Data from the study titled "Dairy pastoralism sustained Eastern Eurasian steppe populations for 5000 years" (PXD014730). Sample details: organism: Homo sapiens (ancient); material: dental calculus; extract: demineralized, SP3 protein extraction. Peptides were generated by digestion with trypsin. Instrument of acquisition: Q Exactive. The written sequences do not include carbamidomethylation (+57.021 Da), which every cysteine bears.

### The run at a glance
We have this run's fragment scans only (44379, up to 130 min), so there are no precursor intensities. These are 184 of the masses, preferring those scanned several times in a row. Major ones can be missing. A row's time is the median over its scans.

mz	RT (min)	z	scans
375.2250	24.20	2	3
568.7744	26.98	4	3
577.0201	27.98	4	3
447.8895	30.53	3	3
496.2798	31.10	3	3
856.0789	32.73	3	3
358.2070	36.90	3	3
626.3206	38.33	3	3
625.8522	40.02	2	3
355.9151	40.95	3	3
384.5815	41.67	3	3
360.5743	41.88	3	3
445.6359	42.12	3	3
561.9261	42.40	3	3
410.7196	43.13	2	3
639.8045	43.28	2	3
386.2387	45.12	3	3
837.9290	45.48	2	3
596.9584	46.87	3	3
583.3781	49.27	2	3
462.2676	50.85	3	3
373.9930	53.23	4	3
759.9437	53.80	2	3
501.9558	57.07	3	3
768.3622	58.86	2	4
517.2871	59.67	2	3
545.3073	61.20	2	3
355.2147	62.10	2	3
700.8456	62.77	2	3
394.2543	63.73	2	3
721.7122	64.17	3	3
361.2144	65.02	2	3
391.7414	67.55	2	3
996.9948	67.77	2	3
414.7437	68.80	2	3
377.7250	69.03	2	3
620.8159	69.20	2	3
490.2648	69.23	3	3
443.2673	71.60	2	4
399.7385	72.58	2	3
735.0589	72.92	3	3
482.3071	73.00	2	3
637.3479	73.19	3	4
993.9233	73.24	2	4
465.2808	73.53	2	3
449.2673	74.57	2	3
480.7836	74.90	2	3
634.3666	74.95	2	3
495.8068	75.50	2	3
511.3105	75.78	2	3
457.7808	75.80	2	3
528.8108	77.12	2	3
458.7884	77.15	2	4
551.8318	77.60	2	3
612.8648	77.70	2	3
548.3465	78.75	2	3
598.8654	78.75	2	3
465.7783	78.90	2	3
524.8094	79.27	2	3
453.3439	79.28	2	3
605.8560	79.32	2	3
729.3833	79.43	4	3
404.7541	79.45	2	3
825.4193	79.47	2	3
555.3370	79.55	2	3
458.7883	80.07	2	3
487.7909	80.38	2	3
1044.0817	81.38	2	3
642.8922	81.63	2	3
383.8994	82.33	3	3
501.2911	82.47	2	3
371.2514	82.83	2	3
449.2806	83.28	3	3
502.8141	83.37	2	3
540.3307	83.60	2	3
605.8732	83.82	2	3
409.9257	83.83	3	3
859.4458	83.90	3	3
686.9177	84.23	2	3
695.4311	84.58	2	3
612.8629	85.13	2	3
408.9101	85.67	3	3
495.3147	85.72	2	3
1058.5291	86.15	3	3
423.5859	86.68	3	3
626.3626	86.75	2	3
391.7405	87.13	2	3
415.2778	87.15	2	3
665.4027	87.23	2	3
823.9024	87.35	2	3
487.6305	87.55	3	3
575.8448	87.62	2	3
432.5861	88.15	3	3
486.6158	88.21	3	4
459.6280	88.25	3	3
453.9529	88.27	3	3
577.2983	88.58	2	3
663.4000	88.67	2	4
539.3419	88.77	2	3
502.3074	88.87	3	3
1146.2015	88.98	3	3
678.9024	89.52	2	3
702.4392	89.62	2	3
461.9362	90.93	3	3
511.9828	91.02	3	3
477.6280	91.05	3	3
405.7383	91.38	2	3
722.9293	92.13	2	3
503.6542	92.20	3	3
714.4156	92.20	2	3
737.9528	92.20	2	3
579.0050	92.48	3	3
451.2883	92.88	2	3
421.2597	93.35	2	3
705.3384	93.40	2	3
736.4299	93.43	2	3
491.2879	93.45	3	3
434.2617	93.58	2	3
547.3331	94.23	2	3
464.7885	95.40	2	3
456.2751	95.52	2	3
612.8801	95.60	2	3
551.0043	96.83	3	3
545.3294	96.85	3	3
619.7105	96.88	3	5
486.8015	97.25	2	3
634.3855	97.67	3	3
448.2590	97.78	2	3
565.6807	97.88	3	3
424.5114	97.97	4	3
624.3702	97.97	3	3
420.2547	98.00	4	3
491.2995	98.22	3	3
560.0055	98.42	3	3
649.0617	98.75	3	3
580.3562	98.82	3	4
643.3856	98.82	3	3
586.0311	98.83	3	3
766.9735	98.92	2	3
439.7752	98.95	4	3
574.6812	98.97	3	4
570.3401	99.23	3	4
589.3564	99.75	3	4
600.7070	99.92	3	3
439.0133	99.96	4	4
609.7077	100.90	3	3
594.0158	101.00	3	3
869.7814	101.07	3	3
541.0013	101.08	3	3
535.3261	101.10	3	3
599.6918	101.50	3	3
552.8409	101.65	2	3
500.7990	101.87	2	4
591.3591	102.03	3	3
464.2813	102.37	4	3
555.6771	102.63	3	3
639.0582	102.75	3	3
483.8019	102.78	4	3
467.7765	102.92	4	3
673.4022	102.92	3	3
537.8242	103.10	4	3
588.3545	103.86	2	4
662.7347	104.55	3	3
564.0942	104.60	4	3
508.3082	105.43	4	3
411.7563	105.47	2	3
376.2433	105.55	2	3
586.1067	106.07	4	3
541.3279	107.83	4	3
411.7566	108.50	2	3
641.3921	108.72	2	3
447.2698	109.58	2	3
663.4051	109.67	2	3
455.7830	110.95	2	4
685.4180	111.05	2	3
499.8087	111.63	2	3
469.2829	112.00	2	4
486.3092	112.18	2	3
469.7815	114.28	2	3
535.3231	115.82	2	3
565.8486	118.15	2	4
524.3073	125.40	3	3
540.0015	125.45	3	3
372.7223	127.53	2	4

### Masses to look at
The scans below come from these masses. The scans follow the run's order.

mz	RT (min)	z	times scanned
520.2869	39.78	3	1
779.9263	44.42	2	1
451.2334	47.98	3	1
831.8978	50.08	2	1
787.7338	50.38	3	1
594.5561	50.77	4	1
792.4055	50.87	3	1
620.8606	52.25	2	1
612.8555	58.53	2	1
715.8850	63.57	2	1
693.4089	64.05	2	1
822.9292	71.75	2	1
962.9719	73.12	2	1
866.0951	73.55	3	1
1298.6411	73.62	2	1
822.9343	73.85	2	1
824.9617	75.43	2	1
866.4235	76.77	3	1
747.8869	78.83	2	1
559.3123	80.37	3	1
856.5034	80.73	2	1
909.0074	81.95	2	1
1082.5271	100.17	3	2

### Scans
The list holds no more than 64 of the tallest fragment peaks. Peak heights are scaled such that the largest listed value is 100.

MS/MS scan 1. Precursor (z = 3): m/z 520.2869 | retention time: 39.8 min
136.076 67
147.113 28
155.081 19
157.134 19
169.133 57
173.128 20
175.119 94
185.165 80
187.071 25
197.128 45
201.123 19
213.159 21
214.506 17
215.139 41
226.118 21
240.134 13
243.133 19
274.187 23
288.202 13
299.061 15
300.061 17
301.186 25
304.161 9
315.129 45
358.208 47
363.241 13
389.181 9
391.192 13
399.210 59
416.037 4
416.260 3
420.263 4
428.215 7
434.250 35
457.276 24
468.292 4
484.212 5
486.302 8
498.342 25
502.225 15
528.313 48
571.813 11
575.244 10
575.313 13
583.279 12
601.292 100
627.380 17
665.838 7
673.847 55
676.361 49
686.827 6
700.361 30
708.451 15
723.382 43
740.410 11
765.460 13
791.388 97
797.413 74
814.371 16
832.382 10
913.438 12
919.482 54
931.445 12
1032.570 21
Peak assignments: y1 = 175.119, a2 = 185.165, b2 = 213.159, y2 = 304.161, internal GEQ = 315.129, y3 = 391.192, internal GEQL = 428.215, y10-H2O²⁺ = 571.813, y5 = 575.313, y12²⁺ = 673.847, y6 = 676.361, y13²⁺ = 723.382, y7 = 791.388, y8 = 919.482, y9 = 1032.570
Proposed sequence: IVGEQLKDTALSER, 0.99

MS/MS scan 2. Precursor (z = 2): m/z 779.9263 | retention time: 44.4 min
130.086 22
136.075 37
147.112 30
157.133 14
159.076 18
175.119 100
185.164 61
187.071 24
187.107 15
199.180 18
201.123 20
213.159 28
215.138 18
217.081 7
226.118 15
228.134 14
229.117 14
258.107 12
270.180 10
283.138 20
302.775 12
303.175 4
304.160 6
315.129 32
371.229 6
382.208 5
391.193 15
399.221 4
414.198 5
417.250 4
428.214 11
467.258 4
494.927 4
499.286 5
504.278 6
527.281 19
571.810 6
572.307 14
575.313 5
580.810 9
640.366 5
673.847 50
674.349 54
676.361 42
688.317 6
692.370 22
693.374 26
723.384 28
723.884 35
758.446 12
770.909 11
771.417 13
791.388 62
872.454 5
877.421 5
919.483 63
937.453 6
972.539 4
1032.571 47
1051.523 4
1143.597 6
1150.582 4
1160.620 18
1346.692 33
Same neutral mass as scan 1, in a different charge state, but 5 min later. The peaks in common include scan 1's y3, y5, y6, y7, y8, y9, y12²⁺ and y13²⁺.
Peak assignments: internal GE-CO = 159.076, y1 = 175.119, a2 = 185.164, internal GE = 187.071, internal LS = 201.123, b2 = 213.159, internal DT = 217.081, internal EQ = 258.107, b3 = 270.180, y2 = 304.160, internal GEQ = 315.129, a4 = 371.229, y3 = 391.193, b4 = 399.221, internal VGEQ = 414.198, internal GEQL = 428.214, a5 = 499.286, y4 = 504.278, b5 = 527.281, y10-H2O²⁺ = 571.810, y10-NH3²⁺ = 572.307, y5 = 575.313, y10²⁺ = 580.810, b6 = 640.366, y12²⁺ = 673.847, y12²⁺ M+1 = 674.349, y6 = 676.361, y13²⁺ = 723.384, y13²⁺ M+1 = 723.884, parent-NH3²⁺ = 771.417, y7 = 791.388, y8 = 919.483, y9 = 1032.571, y10-NH3 = 1143.597, y10 = 1160.620, y12 = 1346.692
Proposed sequence: IVGEQLKDTALSER, 0.99

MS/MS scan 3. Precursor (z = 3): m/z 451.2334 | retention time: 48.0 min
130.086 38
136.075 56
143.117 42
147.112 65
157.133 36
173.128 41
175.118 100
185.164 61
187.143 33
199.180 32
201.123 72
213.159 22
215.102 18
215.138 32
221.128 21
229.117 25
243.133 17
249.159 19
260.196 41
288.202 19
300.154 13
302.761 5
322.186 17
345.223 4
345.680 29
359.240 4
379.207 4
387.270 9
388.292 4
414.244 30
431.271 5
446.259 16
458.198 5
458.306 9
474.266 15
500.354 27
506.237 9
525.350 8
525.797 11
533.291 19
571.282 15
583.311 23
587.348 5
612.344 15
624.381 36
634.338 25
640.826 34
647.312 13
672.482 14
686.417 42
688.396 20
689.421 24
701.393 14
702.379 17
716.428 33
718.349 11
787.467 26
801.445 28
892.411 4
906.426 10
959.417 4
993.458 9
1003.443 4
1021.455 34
Peak assignments: nothing assigned
Proposed sequence: no peptide assigned

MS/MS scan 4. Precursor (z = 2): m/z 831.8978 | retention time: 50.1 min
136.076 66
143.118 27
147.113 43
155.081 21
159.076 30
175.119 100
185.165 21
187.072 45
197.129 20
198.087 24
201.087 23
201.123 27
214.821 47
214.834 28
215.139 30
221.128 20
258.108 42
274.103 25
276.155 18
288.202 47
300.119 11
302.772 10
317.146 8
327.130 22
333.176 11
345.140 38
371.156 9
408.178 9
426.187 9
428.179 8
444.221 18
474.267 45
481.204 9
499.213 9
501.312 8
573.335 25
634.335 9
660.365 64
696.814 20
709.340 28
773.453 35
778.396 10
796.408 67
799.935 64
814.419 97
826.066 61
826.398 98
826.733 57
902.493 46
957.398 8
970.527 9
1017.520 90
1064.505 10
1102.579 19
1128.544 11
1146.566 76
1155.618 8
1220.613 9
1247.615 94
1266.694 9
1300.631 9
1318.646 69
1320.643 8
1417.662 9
Peak assignments: b2 = 159.076, y1 = 175.119, internal GE = 187.072, b3-H2O = 198.087, internal EA = 201.087, internal LS = 201.123, internal GEA = 258.108, internal SGE = 274.103, y2 = 288.202, a4 = 317.146, b4-H2O = 327.130, b4 = 345.140, y4 = 474.267, b6-H2O = 499.213, y5 = 573.335, y6 = 660.365, y7 = 773.453, y8 = 902.493, y9 = 1017.520, y10-H2O = 1128.544, y10 = 1146.566, y11 = 1247.615, y12-H2O = 1300.631, y12 = 1318.646
Proposed sequence: ASGEATEDELSVGEIR, 0.99

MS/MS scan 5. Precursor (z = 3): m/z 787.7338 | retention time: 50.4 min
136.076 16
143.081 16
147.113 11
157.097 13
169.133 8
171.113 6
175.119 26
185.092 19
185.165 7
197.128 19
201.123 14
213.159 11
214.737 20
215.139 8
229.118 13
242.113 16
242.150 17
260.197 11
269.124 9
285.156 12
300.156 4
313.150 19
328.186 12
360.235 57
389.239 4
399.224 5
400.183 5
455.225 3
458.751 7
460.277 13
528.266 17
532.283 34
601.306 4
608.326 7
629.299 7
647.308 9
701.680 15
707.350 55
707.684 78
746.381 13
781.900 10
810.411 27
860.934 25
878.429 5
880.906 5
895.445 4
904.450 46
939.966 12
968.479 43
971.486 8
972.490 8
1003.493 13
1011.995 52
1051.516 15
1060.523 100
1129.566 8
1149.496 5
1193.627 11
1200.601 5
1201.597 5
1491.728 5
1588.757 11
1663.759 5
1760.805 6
Peak assignments: b2 = 143.081, internal PS-CO = 157.097, internal VP-CO = 169.133, internal AV = 171.113, y1 = 175.119, internal PS = 185.092, internal VP = 197.128, internal VE-CO = 201.123, internal VE = 229.118, internal PSG = 242.113, b3 = 242.150, internal EAV = 300.156, internal PSGA = 313.150, y3 = 360.235, internal PSGAS = 400.183, y8²⁺ = 458.751, y5 = 532.283, y11²⁺ = 608.326, y6-H2O = 629.299, y6 = 647.308, y21³⁺ = 707.350, y21³⁺ M+1 = 707.684, y13²⁺ = 746.381, y14²⁺ = 781.900, y15²⁺ = 810.411, y16²⁺ = 860.934, y17-H2O²⁺ = 895.445, y17²⁺ = 904.450, y18²⁺ = 939.966, y19²⁺ = 968.479, y20²⁺ = 1011.995, y21-H2O²⁺ = 1051.516, y21²⁺ = 1060.523
Proposed sequence: AAVPSGASTGAFEAVELRDGDKGR, 0.99

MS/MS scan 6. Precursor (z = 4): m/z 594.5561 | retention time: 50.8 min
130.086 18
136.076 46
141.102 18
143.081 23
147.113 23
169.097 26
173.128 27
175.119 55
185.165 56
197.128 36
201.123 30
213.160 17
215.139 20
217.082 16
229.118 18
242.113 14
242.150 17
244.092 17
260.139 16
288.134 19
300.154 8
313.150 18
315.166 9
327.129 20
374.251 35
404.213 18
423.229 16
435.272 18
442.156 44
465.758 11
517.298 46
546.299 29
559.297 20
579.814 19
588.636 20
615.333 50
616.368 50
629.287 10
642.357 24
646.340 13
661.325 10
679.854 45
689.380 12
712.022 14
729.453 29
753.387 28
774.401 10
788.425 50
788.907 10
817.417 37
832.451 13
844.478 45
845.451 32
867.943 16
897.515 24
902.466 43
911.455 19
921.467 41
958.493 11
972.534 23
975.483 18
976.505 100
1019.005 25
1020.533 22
Relative to scan 5, this peptide measures about 14.02 Da heavier. The peaks in common include scan 5's b2, b3 and y1. Moved by the same mass, divided by the ion's charge: that scan's y3 to 374.251, y5 to 546.299, y6 to 661.325, y8²⁺ to 465.758, y11²⁺ to 615.333.
Peak assignments: b2 = 143.081, y1 = 175.119, internal PSG = 242.113, b3 = 242.150, internal EAV = 300.154, internal PSGA = 313.150, internal GDK[+14.0157] = 315.166, y3 = 374.251, y8²⁺ = 465.758, y5 = 546.299, y10²⁺ = 579.814, y11²⁺ = 615.333, y6 = 661.325, y12²⁺ = 679.854, y21³⁺ = 712.022, y13²⁺ = 753.387, y14²⁺ = 788.907, y16²⁺ = 867.943, y17²⁺ = 911.455, y19²⁺ = 975.483, y20²⁺ = 1019.005
Proposed sequence: AAVPSGASTGAFEAVELRDGDK[+14.0157]GR, 0.65; alternatively AAVPSGASTGAFEAVELRDGD[+14.0157]KGR, 0.20

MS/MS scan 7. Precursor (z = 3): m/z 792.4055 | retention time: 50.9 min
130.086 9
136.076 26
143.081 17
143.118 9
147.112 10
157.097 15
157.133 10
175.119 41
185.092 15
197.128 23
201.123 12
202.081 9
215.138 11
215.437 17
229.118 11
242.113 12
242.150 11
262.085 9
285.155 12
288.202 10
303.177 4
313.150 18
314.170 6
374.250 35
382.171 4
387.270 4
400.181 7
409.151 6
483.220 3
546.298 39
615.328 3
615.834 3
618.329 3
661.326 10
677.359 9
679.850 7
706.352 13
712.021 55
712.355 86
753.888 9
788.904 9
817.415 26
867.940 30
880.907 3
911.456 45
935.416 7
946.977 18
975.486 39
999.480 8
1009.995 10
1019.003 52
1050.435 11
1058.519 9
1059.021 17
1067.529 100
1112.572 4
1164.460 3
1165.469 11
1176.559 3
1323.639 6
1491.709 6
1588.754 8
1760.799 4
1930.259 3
Compared with scan 5, the neutral mass is about 14.02 Da heavier. Shared peaks include scan 5's b2, b3 and y1. Shifted by that mass, divided by the ion's charge: that scan's y3 to 374.250, y5 to 546.298, y6 to 661.326, y11²⁺ to 615.328, y14²⁺ to 788.904.
Peak assignments: b2 = 143.081, internal PS-CO = 157.097, y1 = 175.119, internal PS = 185.092, internal VP = 197.128, internal VE-CO = 201.123, internal VE = 229.118, internal PSG = 242.113, b3 = 242.150, internal PSGA = 313.150, y3 = 374.250, internal PSGAS = 400.181, y5 = 546.298, y11²⁺ = 615.328, y11²⁺ M+1 = 615.834, y6 = 661.326, y12²⁺ = 679.850, y21³⁺ = 712.021, y21³⁺ M+1 = 712.355, y14²⁺ = 788.904, y16²⁺ = 867.940, y17²⁺ = 911.456, y18²⁺ = 946.977, y19²⁺ = 975.486, b12-H2O = 999.480, y20-H2O²⁺ = 1009.995, y20²⁺ = 1019.003, y21-H2O²⁺ = 1058.519, y21-NH3²⁺ = 1059.021, y21²⁺ = 1067.529
Proposed sequence: AAVPSGASTGAFEAVELRDGDK[+14.0157]GR, 0.75

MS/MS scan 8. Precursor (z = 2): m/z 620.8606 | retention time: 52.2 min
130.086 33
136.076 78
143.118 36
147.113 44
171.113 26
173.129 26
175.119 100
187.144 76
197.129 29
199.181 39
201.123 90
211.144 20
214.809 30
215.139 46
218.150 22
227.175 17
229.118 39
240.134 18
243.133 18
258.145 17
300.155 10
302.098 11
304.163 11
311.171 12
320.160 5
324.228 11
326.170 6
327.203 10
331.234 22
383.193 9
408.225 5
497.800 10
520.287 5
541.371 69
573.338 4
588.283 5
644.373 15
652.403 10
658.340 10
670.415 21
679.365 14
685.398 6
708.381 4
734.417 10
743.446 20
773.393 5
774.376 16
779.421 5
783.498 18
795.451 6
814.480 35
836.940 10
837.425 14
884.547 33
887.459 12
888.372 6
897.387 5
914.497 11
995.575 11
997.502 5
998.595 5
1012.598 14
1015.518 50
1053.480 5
Peak assignments: y1-NH3 = 130.086, y1 = 147.113, a2 = 201.123, y2 = 218.150, b2 = 229.118, internal PII = 324.228, y3 = 331.234, y9-H2O²⁺ = 497.800, y5 = 541.371, y6-H2O = 652.403, y6 = 670.415, y7 = 783.498, y8 = 884.547, y9-NH3 = 995.575, y9 = 1012.598
Proposed sequence: VEQTLEPIIAK, 0.99

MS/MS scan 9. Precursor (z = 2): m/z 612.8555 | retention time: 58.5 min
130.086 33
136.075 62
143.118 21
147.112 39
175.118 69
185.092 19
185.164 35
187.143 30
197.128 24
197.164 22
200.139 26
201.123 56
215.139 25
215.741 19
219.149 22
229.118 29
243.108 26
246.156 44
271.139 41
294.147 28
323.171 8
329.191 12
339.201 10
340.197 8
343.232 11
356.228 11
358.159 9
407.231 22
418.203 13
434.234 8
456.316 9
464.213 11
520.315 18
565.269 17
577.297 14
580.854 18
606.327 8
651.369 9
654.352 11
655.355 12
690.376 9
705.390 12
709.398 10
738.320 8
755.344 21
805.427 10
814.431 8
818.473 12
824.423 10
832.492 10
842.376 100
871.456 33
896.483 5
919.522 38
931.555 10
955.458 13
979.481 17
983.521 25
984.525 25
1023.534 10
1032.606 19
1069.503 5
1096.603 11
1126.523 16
Peak assignments: y1-NH3 = 130.086, y1 = 147.112, y2 = 294.147, y3-CH4SO = 343.232, y3 = 407.231, y4-CH4SO = 456.316, y4 = 520.315, parent-CH4SO²⁺ = 580.854, b5 = 606.327, b6 = 705.390, b7 = 818.473, y7-CH4SO = 832.492, y7 = 896.483, y8-CH4SO = 919.522, b8 = 931.555, y8 = 983.521, y8 M+1 = 984.525, y9-CH4SO = 1032.606, y9 = 1096.603
Proposed sequence: KLSSW[+3.9949]VLLM[+15.9949]K, 0.85

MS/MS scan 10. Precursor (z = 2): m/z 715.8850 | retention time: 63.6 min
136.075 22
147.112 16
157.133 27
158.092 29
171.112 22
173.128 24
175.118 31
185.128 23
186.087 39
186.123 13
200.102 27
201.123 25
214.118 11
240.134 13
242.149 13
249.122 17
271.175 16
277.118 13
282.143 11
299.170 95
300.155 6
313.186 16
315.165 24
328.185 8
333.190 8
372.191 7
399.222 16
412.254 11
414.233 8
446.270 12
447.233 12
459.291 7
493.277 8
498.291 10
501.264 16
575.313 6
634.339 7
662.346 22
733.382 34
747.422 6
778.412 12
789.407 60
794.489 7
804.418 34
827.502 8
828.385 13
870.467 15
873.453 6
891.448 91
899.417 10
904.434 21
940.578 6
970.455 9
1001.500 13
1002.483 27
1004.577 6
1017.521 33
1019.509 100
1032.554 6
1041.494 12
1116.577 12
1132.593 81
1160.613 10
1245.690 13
Peak assignments: internal AL-CO = 157.133, a2 = 158.092, y1 = 175.118, internal AL = 185.128, b2 = 186.087, internal LQ = 242.149, a3 = 271.175, b3-NH3 = 282.143, b3 = 299.170, y3 = 333.190, b4 = 412.254, y4 = 446.270, y5 = 575.313, y6 = 662.346, y7 = 733.382, y8 = 804.418, y9 = 891.448, y10-H2O = 1001.500, y10-NH3 = 1002.483, y10 = 1019.509, y11 = 1132.593
Proposed sequence: NALLQSAASELASR, 0.99

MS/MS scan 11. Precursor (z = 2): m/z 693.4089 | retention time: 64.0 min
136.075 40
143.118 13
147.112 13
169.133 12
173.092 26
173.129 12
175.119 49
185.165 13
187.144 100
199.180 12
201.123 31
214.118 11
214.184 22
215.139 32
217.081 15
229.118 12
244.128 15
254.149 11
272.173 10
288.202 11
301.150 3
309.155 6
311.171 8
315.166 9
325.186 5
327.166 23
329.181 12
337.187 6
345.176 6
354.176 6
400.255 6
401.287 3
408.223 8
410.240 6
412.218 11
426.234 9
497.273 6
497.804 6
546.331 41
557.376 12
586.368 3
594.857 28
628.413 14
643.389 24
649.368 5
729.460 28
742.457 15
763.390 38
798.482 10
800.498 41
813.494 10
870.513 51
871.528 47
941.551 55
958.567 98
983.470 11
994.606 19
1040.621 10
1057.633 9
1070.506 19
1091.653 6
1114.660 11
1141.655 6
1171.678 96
Peak assignments: internal AT = 173.092, y1 = 175.119, a2 = 187.144, internal GGV = 214.118, b2 = 215.139, internal GVS = 244.128, b3-H2O = 254.149, y2 = 288.202, internal GGVS = 301.150, b4-H2O = 311.171, internal GVSA = 315.166, b4 = 329.181, y3 = 401.287, b5-H2O = 410.240, b6-H2O = 497.273, y5 = 557.376, y6 = 628.413, y7 = 729.460, y8 = 800.498, y9 = 871.528, y10 = 958.567, y11 = 1057.633, y12 = 1114.660, y13 = 1171.678
Proposed sequence: TIGGVSAATAGVILR, 0.99

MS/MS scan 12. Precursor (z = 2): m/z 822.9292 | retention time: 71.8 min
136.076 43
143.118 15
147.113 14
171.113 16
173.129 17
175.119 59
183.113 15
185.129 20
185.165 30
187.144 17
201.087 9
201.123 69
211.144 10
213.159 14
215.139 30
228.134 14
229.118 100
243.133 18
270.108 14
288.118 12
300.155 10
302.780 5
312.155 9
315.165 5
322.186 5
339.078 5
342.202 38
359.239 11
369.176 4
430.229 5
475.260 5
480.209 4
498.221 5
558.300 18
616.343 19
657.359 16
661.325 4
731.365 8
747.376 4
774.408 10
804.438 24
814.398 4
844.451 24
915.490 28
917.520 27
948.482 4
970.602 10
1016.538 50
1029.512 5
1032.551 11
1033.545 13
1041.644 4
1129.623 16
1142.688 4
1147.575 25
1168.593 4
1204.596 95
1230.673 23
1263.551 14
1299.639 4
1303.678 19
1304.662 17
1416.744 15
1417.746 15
Peak assignments: y1 = 175.119, internal LV-CO = 185.165, a2 = 201.123, internal LV = 213.159, internal Q[+0.9840]L-CO = 215.139, b2 = 229.118, internal Q[+0.9840]L = 243.133, internal VTN = 315.165, b3 = 342.202, y5 = 558.300, y7 = 804.438, y8 = 917.520, y9 = 1032.551, y10 = 1147.575, y11 = 1204.596, y12 = 1303.678, y13 = 1416.744, y13 M+1 = 1417.746
Proposed sequence: VQ[+0.9840]LVGDDLFVTNPAR, 0.90

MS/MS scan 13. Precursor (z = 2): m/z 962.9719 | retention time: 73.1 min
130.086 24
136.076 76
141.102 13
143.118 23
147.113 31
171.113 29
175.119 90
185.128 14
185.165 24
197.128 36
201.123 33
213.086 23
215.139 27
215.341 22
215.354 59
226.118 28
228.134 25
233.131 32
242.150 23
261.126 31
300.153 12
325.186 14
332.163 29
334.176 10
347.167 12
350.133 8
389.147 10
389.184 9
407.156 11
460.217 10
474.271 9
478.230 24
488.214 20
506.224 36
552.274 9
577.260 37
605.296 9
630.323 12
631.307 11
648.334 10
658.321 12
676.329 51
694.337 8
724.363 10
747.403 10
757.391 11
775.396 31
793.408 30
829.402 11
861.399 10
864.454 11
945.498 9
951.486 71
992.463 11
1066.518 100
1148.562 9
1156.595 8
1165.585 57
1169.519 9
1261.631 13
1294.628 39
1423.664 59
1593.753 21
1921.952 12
Peak assignments: y1 = 175.119, b2-CH4SO = 197.128, a2 = 233.131, internal LAG = 242.150, b2 = 261.126, internal GLE = 300.153, b4-CH4SO = 325.186, b3 = 332.163, y3 = 347.167, b4 = 389.184, b6 = 631.307, y8 = 864.454, y9 = 951.486, y10 = 1066.518, y11-NH3 = 1148.562, y11 = 1165.585, y12 = 1294.628, y13 = 1423.664
Proposed sequence: M[+15.9949]LAGLEEVN[+0.9840]SGSIFIGDR, 0.99

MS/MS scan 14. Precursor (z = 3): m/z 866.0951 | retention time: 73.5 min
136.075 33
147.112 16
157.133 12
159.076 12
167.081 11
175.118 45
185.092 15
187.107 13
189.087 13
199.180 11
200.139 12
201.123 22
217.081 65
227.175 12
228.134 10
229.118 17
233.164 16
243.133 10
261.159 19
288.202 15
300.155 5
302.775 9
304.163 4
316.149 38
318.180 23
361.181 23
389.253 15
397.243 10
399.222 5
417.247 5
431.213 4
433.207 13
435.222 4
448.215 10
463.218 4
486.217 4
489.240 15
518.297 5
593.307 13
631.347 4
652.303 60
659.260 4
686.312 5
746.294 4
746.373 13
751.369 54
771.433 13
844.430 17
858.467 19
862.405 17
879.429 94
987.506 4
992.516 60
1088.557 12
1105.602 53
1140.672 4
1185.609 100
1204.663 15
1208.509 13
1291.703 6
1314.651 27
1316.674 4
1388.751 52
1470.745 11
Peak assignments: immonium Y = 136.075, internal PS-H2O = 167.081, y1 = 175.118, internal PS = 185.092, internal SV = 187.107, a2 = 189.087, internal LI-CO = 199.180, internal QV-CO = 200.139, internal EV-CO = 201.123, b2 = 217.081, internal LI = 227.175, internal QV = 228.134, internal EV = 229.118, y2 = 304.163, b3 = 316.149, y3 = 361.181, internal PSVL = 397.243, y7-H2O²⁺ = 431.213, a4 = 435.222, internal VYQG = 448.215, b4 = 463.218, y4 = 489.240, y5 = 652.303, y6 = 751.369, y7-NH3 = 862.405, y7 = 879.429, y8 = 992.516, y9-NH3 = 1088.557, y9 = 1105.602, y10 = 1204.663, b11 = 1208.509, y11 = 1291.703, y12 = 1388.751
Proposed sequence: SEVFSTAEDNQPSVLIQVYQGER, 0.99

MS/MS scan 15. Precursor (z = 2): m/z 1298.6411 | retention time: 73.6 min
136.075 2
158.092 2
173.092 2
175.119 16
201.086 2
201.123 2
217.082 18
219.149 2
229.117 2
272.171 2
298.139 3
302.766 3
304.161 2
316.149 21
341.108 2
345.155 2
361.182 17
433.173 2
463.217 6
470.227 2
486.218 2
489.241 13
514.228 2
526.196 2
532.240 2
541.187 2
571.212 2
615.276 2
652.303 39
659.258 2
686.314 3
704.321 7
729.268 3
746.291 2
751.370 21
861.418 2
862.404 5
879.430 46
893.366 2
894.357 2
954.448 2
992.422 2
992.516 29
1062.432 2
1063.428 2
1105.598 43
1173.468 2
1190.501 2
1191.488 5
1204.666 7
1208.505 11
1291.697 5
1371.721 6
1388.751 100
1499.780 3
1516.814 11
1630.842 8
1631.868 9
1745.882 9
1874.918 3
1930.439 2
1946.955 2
Same neutral mass as scan 14, in a different charge state and at about the same time. The peaks in common include scan 14's y5, y6, y7, y8, y9, y10, y11 and y12.
Peak assignments: immonium Y = 136.075, y1-NH3 = 158.092, internal TA = 173.092, y1 = 175.119, internal AE = 201.086, internal EV-CO = 201.123, b2 = 217.082, internal EV = 229.117, b3-H2O = 298.139, y2 = 304.161, b3 = 316.149, y3 = 361.182, b4 = 463.217, y4 = 489.241, b5-H2O = 532.240, y5 = 652.303, b7-H2O = 704.321, y6 = 751.370, y7-H2O = 861.418, y7-NH3 = 862.404, y7 = 879.430, y8 = 992.516, b10-H2O = 1062.432, b10-NH3 = 1063.428, y9 = 1105.598, b11-H2O = 1190.501, b11-NH3 = 1191.488, y10 = 1204.666, b11 = 1208.505, y11 = 1291.697, y12-NH3 = 1371.721, y12 = 1388.751, y13-NH3 = 1499.780, y13 = 1516.814, y14 = 1630.842, y15 = 1745.882, y16 = 1874.918
Proposed sequence: SEVFSTAEDNQPSVLIQVYQGER, 0.90

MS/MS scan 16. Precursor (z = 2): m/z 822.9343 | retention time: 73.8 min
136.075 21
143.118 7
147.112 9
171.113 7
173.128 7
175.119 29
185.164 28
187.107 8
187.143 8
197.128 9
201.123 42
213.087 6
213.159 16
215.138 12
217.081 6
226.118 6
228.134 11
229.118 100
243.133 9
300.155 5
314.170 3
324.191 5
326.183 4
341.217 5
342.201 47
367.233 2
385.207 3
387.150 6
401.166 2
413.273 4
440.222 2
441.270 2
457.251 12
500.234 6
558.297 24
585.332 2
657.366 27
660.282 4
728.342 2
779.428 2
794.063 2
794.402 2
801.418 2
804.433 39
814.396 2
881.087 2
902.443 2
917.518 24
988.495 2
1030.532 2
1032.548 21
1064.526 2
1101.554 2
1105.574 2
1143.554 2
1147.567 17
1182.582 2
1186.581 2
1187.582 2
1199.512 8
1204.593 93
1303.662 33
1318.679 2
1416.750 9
Same precursor as scan 12, but 2 min later. The peaks in common include that scan's y5, y7, y8, y9, y10, y11, y12 and y13.
Peak assignments: y1 = 175.119, internal LV-CO = 185.164, a2 = 201.123, internal LV = 213.159, internal Q[+0.9840]L-CO = 215.138, b2 = 229.118, internal Q[+0.9840]L = 243.133, b3-H2O = 324.191, y3-NH3 = 326.183, b3 = 342.201, internal LVGD = 385.207, internal VGDD = 387.150, internal GDDL = 401.166, a4 = 413.273, y4-NH3 = 440.222, b4 = 441.270, y4 = 457.251, y5 = 558.297, y6 = 657.366, b7 = 728.342, y7 = 804.433, y8 = 917.518, b9 = 988.495, y9 = 1032.548, y10 = 1147.567, y11-H2O = 1186.581, y11-H2O M+1 = 1187.582, y11 = 1204.593, y12 = 1303.662, y13 = 1416.750
Proposed sequence: VQ[+0.9840]LVGDDLFVTNPAR, 0.98

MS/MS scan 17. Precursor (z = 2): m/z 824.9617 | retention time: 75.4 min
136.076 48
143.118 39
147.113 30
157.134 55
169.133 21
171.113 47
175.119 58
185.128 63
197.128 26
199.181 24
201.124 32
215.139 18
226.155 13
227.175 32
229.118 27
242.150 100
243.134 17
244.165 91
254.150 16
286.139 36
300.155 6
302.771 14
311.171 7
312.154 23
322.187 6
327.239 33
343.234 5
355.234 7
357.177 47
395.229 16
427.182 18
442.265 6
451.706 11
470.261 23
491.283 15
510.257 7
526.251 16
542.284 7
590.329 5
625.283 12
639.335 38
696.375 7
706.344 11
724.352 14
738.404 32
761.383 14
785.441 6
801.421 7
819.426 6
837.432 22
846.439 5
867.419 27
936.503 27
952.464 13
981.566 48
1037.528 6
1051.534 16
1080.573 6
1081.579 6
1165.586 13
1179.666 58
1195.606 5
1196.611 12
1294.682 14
Peak assignments: y1 = 147.113, a2 = 157.134, b2 = 185.128, y2-H2O = 226.155, b3 = 242.150, y2 = 244.165, internal GLD = 286.139, internal PVD = 312.154, a4 = 327.239, y3 = 343.234, b4 = 355.234, internal AGLD = 357.177, internal PTPV = 395.229, internal PVDD = 427.182, a5 = 442.265, b5 = 470.261, y9²⁺ = 491.283, internal PTPVD = 510.257, internal PVDDV = 526.251, y11²⁺ = 590.329, internal PTPVDD = 625.283, y12-NH3²⁺ = 639.335, y7 = 785.441, y9 = 981.566, y11 = 1179.666, y12 = 1294.682
Proposed sequence: IAGLDPTPVDDVLVPK, 0.99

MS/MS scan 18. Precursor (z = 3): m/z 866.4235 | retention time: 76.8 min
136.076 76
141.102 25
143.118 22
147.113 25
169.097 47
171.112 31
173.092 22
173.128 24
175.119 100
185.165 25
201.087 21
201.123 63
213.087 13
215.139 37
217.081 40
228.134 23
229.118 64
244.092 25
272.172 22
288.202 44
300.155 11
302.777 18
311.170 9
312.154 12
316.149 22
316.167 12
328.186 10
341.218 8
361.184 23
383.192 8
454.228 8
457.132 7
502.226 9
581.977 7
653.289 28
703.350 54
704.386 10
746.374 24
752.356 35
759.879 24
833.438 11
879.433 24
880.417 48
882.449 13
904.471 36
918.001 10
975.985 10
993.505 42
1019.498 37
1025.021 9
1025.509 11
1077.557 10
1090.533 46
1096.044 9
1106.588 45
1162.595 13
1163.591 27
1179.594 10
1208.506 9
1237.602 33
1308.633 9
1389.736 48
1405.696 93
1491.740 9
Against scan 15, this peptide measures about 0.98 Da heavier. Shared peaks include scan 15's b2, b3, b11, y1 and y3. Moved by the same mass: that scan's y5 to 653.289, y6 to 752.356, y7 to 880.417, y8 to 993.505, y9 to 1106.588.
Peak assignments: immonium Y = 136.076, y1 = 175.119, b2 = 217.081, b3 = 316.149, internal IQV = 341.218, y3 = 361.184, y5 = 653.289, y6 = 752.356, y7 = 880.417, y8 = 993.505, y9 = 1106.588, b11 = 1208.506, y12 = 1389.736
Proposed sequence: SEVFSTAEDNQPSVLIQVYQ[+0.9840]GER, 0.90

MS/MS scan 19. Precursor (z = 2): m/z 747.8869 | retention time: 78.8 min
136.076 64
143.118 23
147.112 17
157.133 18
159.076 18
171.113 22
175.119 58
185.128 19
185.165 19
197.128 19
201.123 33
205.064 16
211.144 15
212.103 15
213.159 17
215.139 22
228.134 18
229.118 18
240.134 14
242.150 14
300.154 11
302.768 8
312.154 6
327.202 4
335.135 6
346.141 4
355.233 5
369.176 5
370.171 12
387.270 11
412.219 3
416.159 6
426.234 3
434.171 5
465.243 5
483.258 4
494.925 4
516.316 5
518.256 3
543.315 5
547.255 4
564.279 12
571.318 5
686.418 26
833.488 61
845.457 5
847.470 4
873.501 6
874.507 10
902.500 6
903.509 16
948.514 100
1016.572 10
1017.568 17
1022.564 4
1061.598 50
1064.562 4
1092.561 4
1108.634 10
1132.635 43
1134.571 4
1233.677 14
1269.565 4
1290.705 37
Peak assignments: internal GL-CO = 143.118, internal AI-CO = 157.133, internal GT = 159.076, internal GL = 171.113, y1 = 175.119, internal AI = 185.128, internal IV-CO = 185.165, internal ID-CO = 201.123, b2 = 205.064, internal IV = 213.159, internal ID = 229.118, internal AID = 300.154, b5-CH4SO = 370.171, y3 = 387.270, b5-H2O = 416.159, b5 = 434.171, b6-CH4SO = 483.258, y4 = 516.316, b6 = 547.255, y6 = 686.418, y7 = 833.488, y8 = 948.514, y9 = 1061.598, y10 = 1132.635, y11 = 1233.677, y12 = 1290.705
Proposed sequence: GM[+15.9949]GTAIDFGLEIVR, 0.99

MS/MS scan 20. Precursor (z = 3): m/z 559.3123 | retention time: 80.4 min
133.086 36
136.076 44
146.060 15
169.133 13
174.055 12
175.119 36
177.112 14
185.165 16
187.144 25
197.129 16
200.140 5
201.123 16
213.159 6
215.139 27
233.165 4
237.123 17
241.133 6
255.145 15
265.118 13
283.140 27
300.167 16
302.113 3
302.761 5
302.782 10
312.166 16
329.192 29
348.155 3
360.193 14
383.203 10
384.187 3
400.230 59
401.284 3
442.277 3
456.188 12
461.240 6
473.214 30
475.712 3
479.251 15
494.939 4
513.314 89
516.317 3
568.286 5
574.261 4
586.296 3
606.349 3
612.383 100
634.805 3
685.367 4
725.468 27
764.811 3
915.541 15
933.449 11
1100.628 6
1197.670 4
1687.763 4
Peak assignments: immonium Y = 136.076, y1 = 175.119, internal LV-CO = 185.165, a2 = 187.144, b2-H2O = 197.129, internal LV = 213.159, b2 = 215.139, internal TY-CO = 237.123, y2-NH3 = 255.145, internal TY = 265.118, internal PGQ = 283.140, y3-NH3 = 312.166, y3 = 329.192, b3-H2O = 360.193, y4-NH3 = 383.203, internal TPGQ = 384.187, y4 = 400.230, b4-H2O = 461.240, internal PGQW[+3.9949] = 473.214, b4 = 479.251, y5 = 513.314, internal W[+3.9949]LVL = 516.317, internal PGQW[+3.9949]L = 586.296, y6 = 612.383, internal PGQW[+3.9949]LV = 685.367, y7 = 725.468, y8 = 915.541, b8-H2O = 933.449, y10 = 1100.628, y11 = 1197.670
Proposed sequence: LTYTPGQW[+3.9949]LVLAGPR, 0.90

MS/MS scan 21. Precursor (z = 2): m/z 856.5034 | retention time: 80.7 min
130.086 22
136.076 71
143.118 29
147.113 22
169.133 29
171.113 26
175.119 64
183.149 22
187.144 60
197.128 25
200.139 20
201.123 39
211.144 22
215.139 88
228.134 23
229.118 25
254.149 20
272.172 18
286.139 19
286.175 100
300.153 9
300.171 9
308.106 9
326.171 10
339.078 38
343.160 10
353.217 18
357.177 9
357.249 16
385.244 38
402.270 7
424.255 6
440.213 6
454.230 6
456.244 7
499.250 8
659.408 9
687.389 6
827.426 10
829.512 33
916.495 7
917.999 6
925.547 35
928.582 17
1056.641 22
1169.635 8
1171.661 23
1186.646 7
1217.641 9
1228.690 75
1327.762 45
Peak assignments: y1-NH3 = 130.086, internal AV-CO = 143.118, y1 = 147.113, internal AV = 171.113, a2 = 187.144, b2-H2O = 197.128, y2-H2O = 200.139, y2-NH3 = 201.123, b2 = 215.139, internal GAV = 228.134, b3 = 286.175, internal DGAV = 343.160, a4 = 357.249, b4 = 385.244, y4 = 402.270, y7 = 659.408, y9 = 829.512, y10 = 928.582, y12 = 1056.641, y13 = 1171.661, y14 = 1228.690, y15 = 1327.762
Proposed sequence: TIAVVGDGAVGLSAVLAAK, 0.99

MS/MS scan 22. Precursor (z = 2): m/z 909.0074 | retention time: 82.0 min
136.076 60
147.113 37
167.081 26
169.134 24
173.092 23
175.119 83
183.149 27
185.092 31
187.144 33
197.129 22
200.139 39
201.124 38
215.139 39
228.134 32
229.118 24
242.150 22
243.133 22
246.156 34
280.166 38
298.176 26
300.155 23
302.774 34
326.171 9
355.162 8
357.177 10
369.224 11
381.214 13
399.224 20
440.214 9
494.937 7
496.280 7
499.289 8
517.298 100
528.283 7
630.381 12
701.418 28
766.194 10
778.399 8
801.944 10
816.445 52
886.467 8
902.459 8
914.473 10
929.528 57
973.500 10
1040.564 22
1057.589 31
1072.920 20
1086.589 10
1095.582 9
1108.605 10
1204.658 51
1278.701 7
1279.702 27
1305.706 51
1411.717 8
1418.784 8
Peak assignments: y1 = 147.113, internal PS-H2O = 167.081, internal TA = 173.092, internal PS = 185.092, a2 = 187.144, b2-H2O = 197.129, y2-H2O = 200.139, y2-NH3 = 201.124, b2 = 215.139, internal LD = 229.118, internal QL = 242.150, internal PSL-H2O = 280.166, internal PSL = 298.176, internal LDA = 300.155, internal QLD = 357.177, b4-H2O = 381.214, b4 = 399.224, y5-H2O = 499.289, y5 = 517.298, y6 = 630.381, y7 = 701.418, y15²⁺ = 801.944, y8 = 816.445, y9 = 929.528, y10-NH3 = 1040.564, y10 = 1057.589, y11 = 1204.658, y12 = 1305.706, y13 = 1418.784
Proposed sequence: LTPSLTFQLDALPTTAK, 0.99

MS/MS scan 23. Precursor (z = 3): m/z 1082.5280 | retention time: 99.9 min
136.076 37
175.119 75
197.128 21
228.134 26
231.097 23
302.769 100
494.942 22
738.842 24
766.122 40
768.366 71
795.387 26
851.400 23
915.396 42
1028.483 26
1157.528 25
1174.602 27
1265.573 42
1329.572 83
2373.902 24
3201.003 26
Peak assignments: y1 = 175.119, b2 = 231.097, b13²⁺ = 738.842, b14²⁺ = 795.387, y8 = 915.396, y9 = 1028.483, y10 = 1157.528, y21²⁺ = 1174.602, y12 = 1329.572
Proposed sequence: TESGFTQM[+15.9949]PPRDILLTIGDEIM[+31.9898]ASANSFR, 0.35

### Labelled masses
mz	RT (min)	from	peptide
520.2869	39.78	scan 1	IVGEQLKDTALSER
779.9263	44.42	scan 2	IVGEQLKDTALSER
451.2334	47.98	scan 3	unknown
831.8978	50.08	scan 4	ASGEATEDELSVGEIR
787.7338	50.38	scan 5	AAVPSGASTGAFEAVELRDGDKGR
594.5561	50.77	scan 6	AAVPSGASTGAFEAVELRDGDK[+14.0157]GR (uncertain)
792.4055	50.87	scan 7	AAVPSGASTGAFEAVELRDGDK[+14.0157]GR (uncertain)
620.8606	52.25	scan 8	VEQTLEPIIAK
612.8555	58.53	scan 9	KLSSW[+3.9949]VLLM[+15.9949]K
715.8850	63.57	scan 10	NALLQSAASELASR
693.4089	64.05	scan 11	TIGGVSAATAGVILR
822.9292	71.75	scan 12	VQ[+0.9840]LVGDDLFVTNPAR
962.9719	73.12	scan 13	M[+15.9949]LAGLEEVN[+0.9840]SGSIFIGDR
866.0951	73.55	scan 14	SEVFSTAEDNQPSVLIQVYQGER
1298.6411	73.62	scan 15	SEVFSTAEDNQPSVLIQVYQGER
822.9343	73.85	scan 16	VQ[+0.9840]LVGDDLFVTNPAR
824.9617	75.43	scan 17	IAGLDPTPVDDVLVPK
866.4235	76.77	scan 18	SEVFSTAEDNQPSVLIQVYQ[+0.9840]GER
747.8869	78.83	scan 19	GM[+15.9949]GTAIDFGLEIVR
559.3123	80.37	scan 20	LTYTPGQW[+3.9949]LVLAGPR
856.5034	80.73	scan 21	TIAVVGDGAVGLSAVLAAK
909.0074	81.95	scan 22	LTPSLTFQLDALPTTAK
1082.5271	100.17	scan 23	TESGFTQM[+15.9949]PPRDILLTIGDEIM[+31.9898]ASANSFR (only a guess)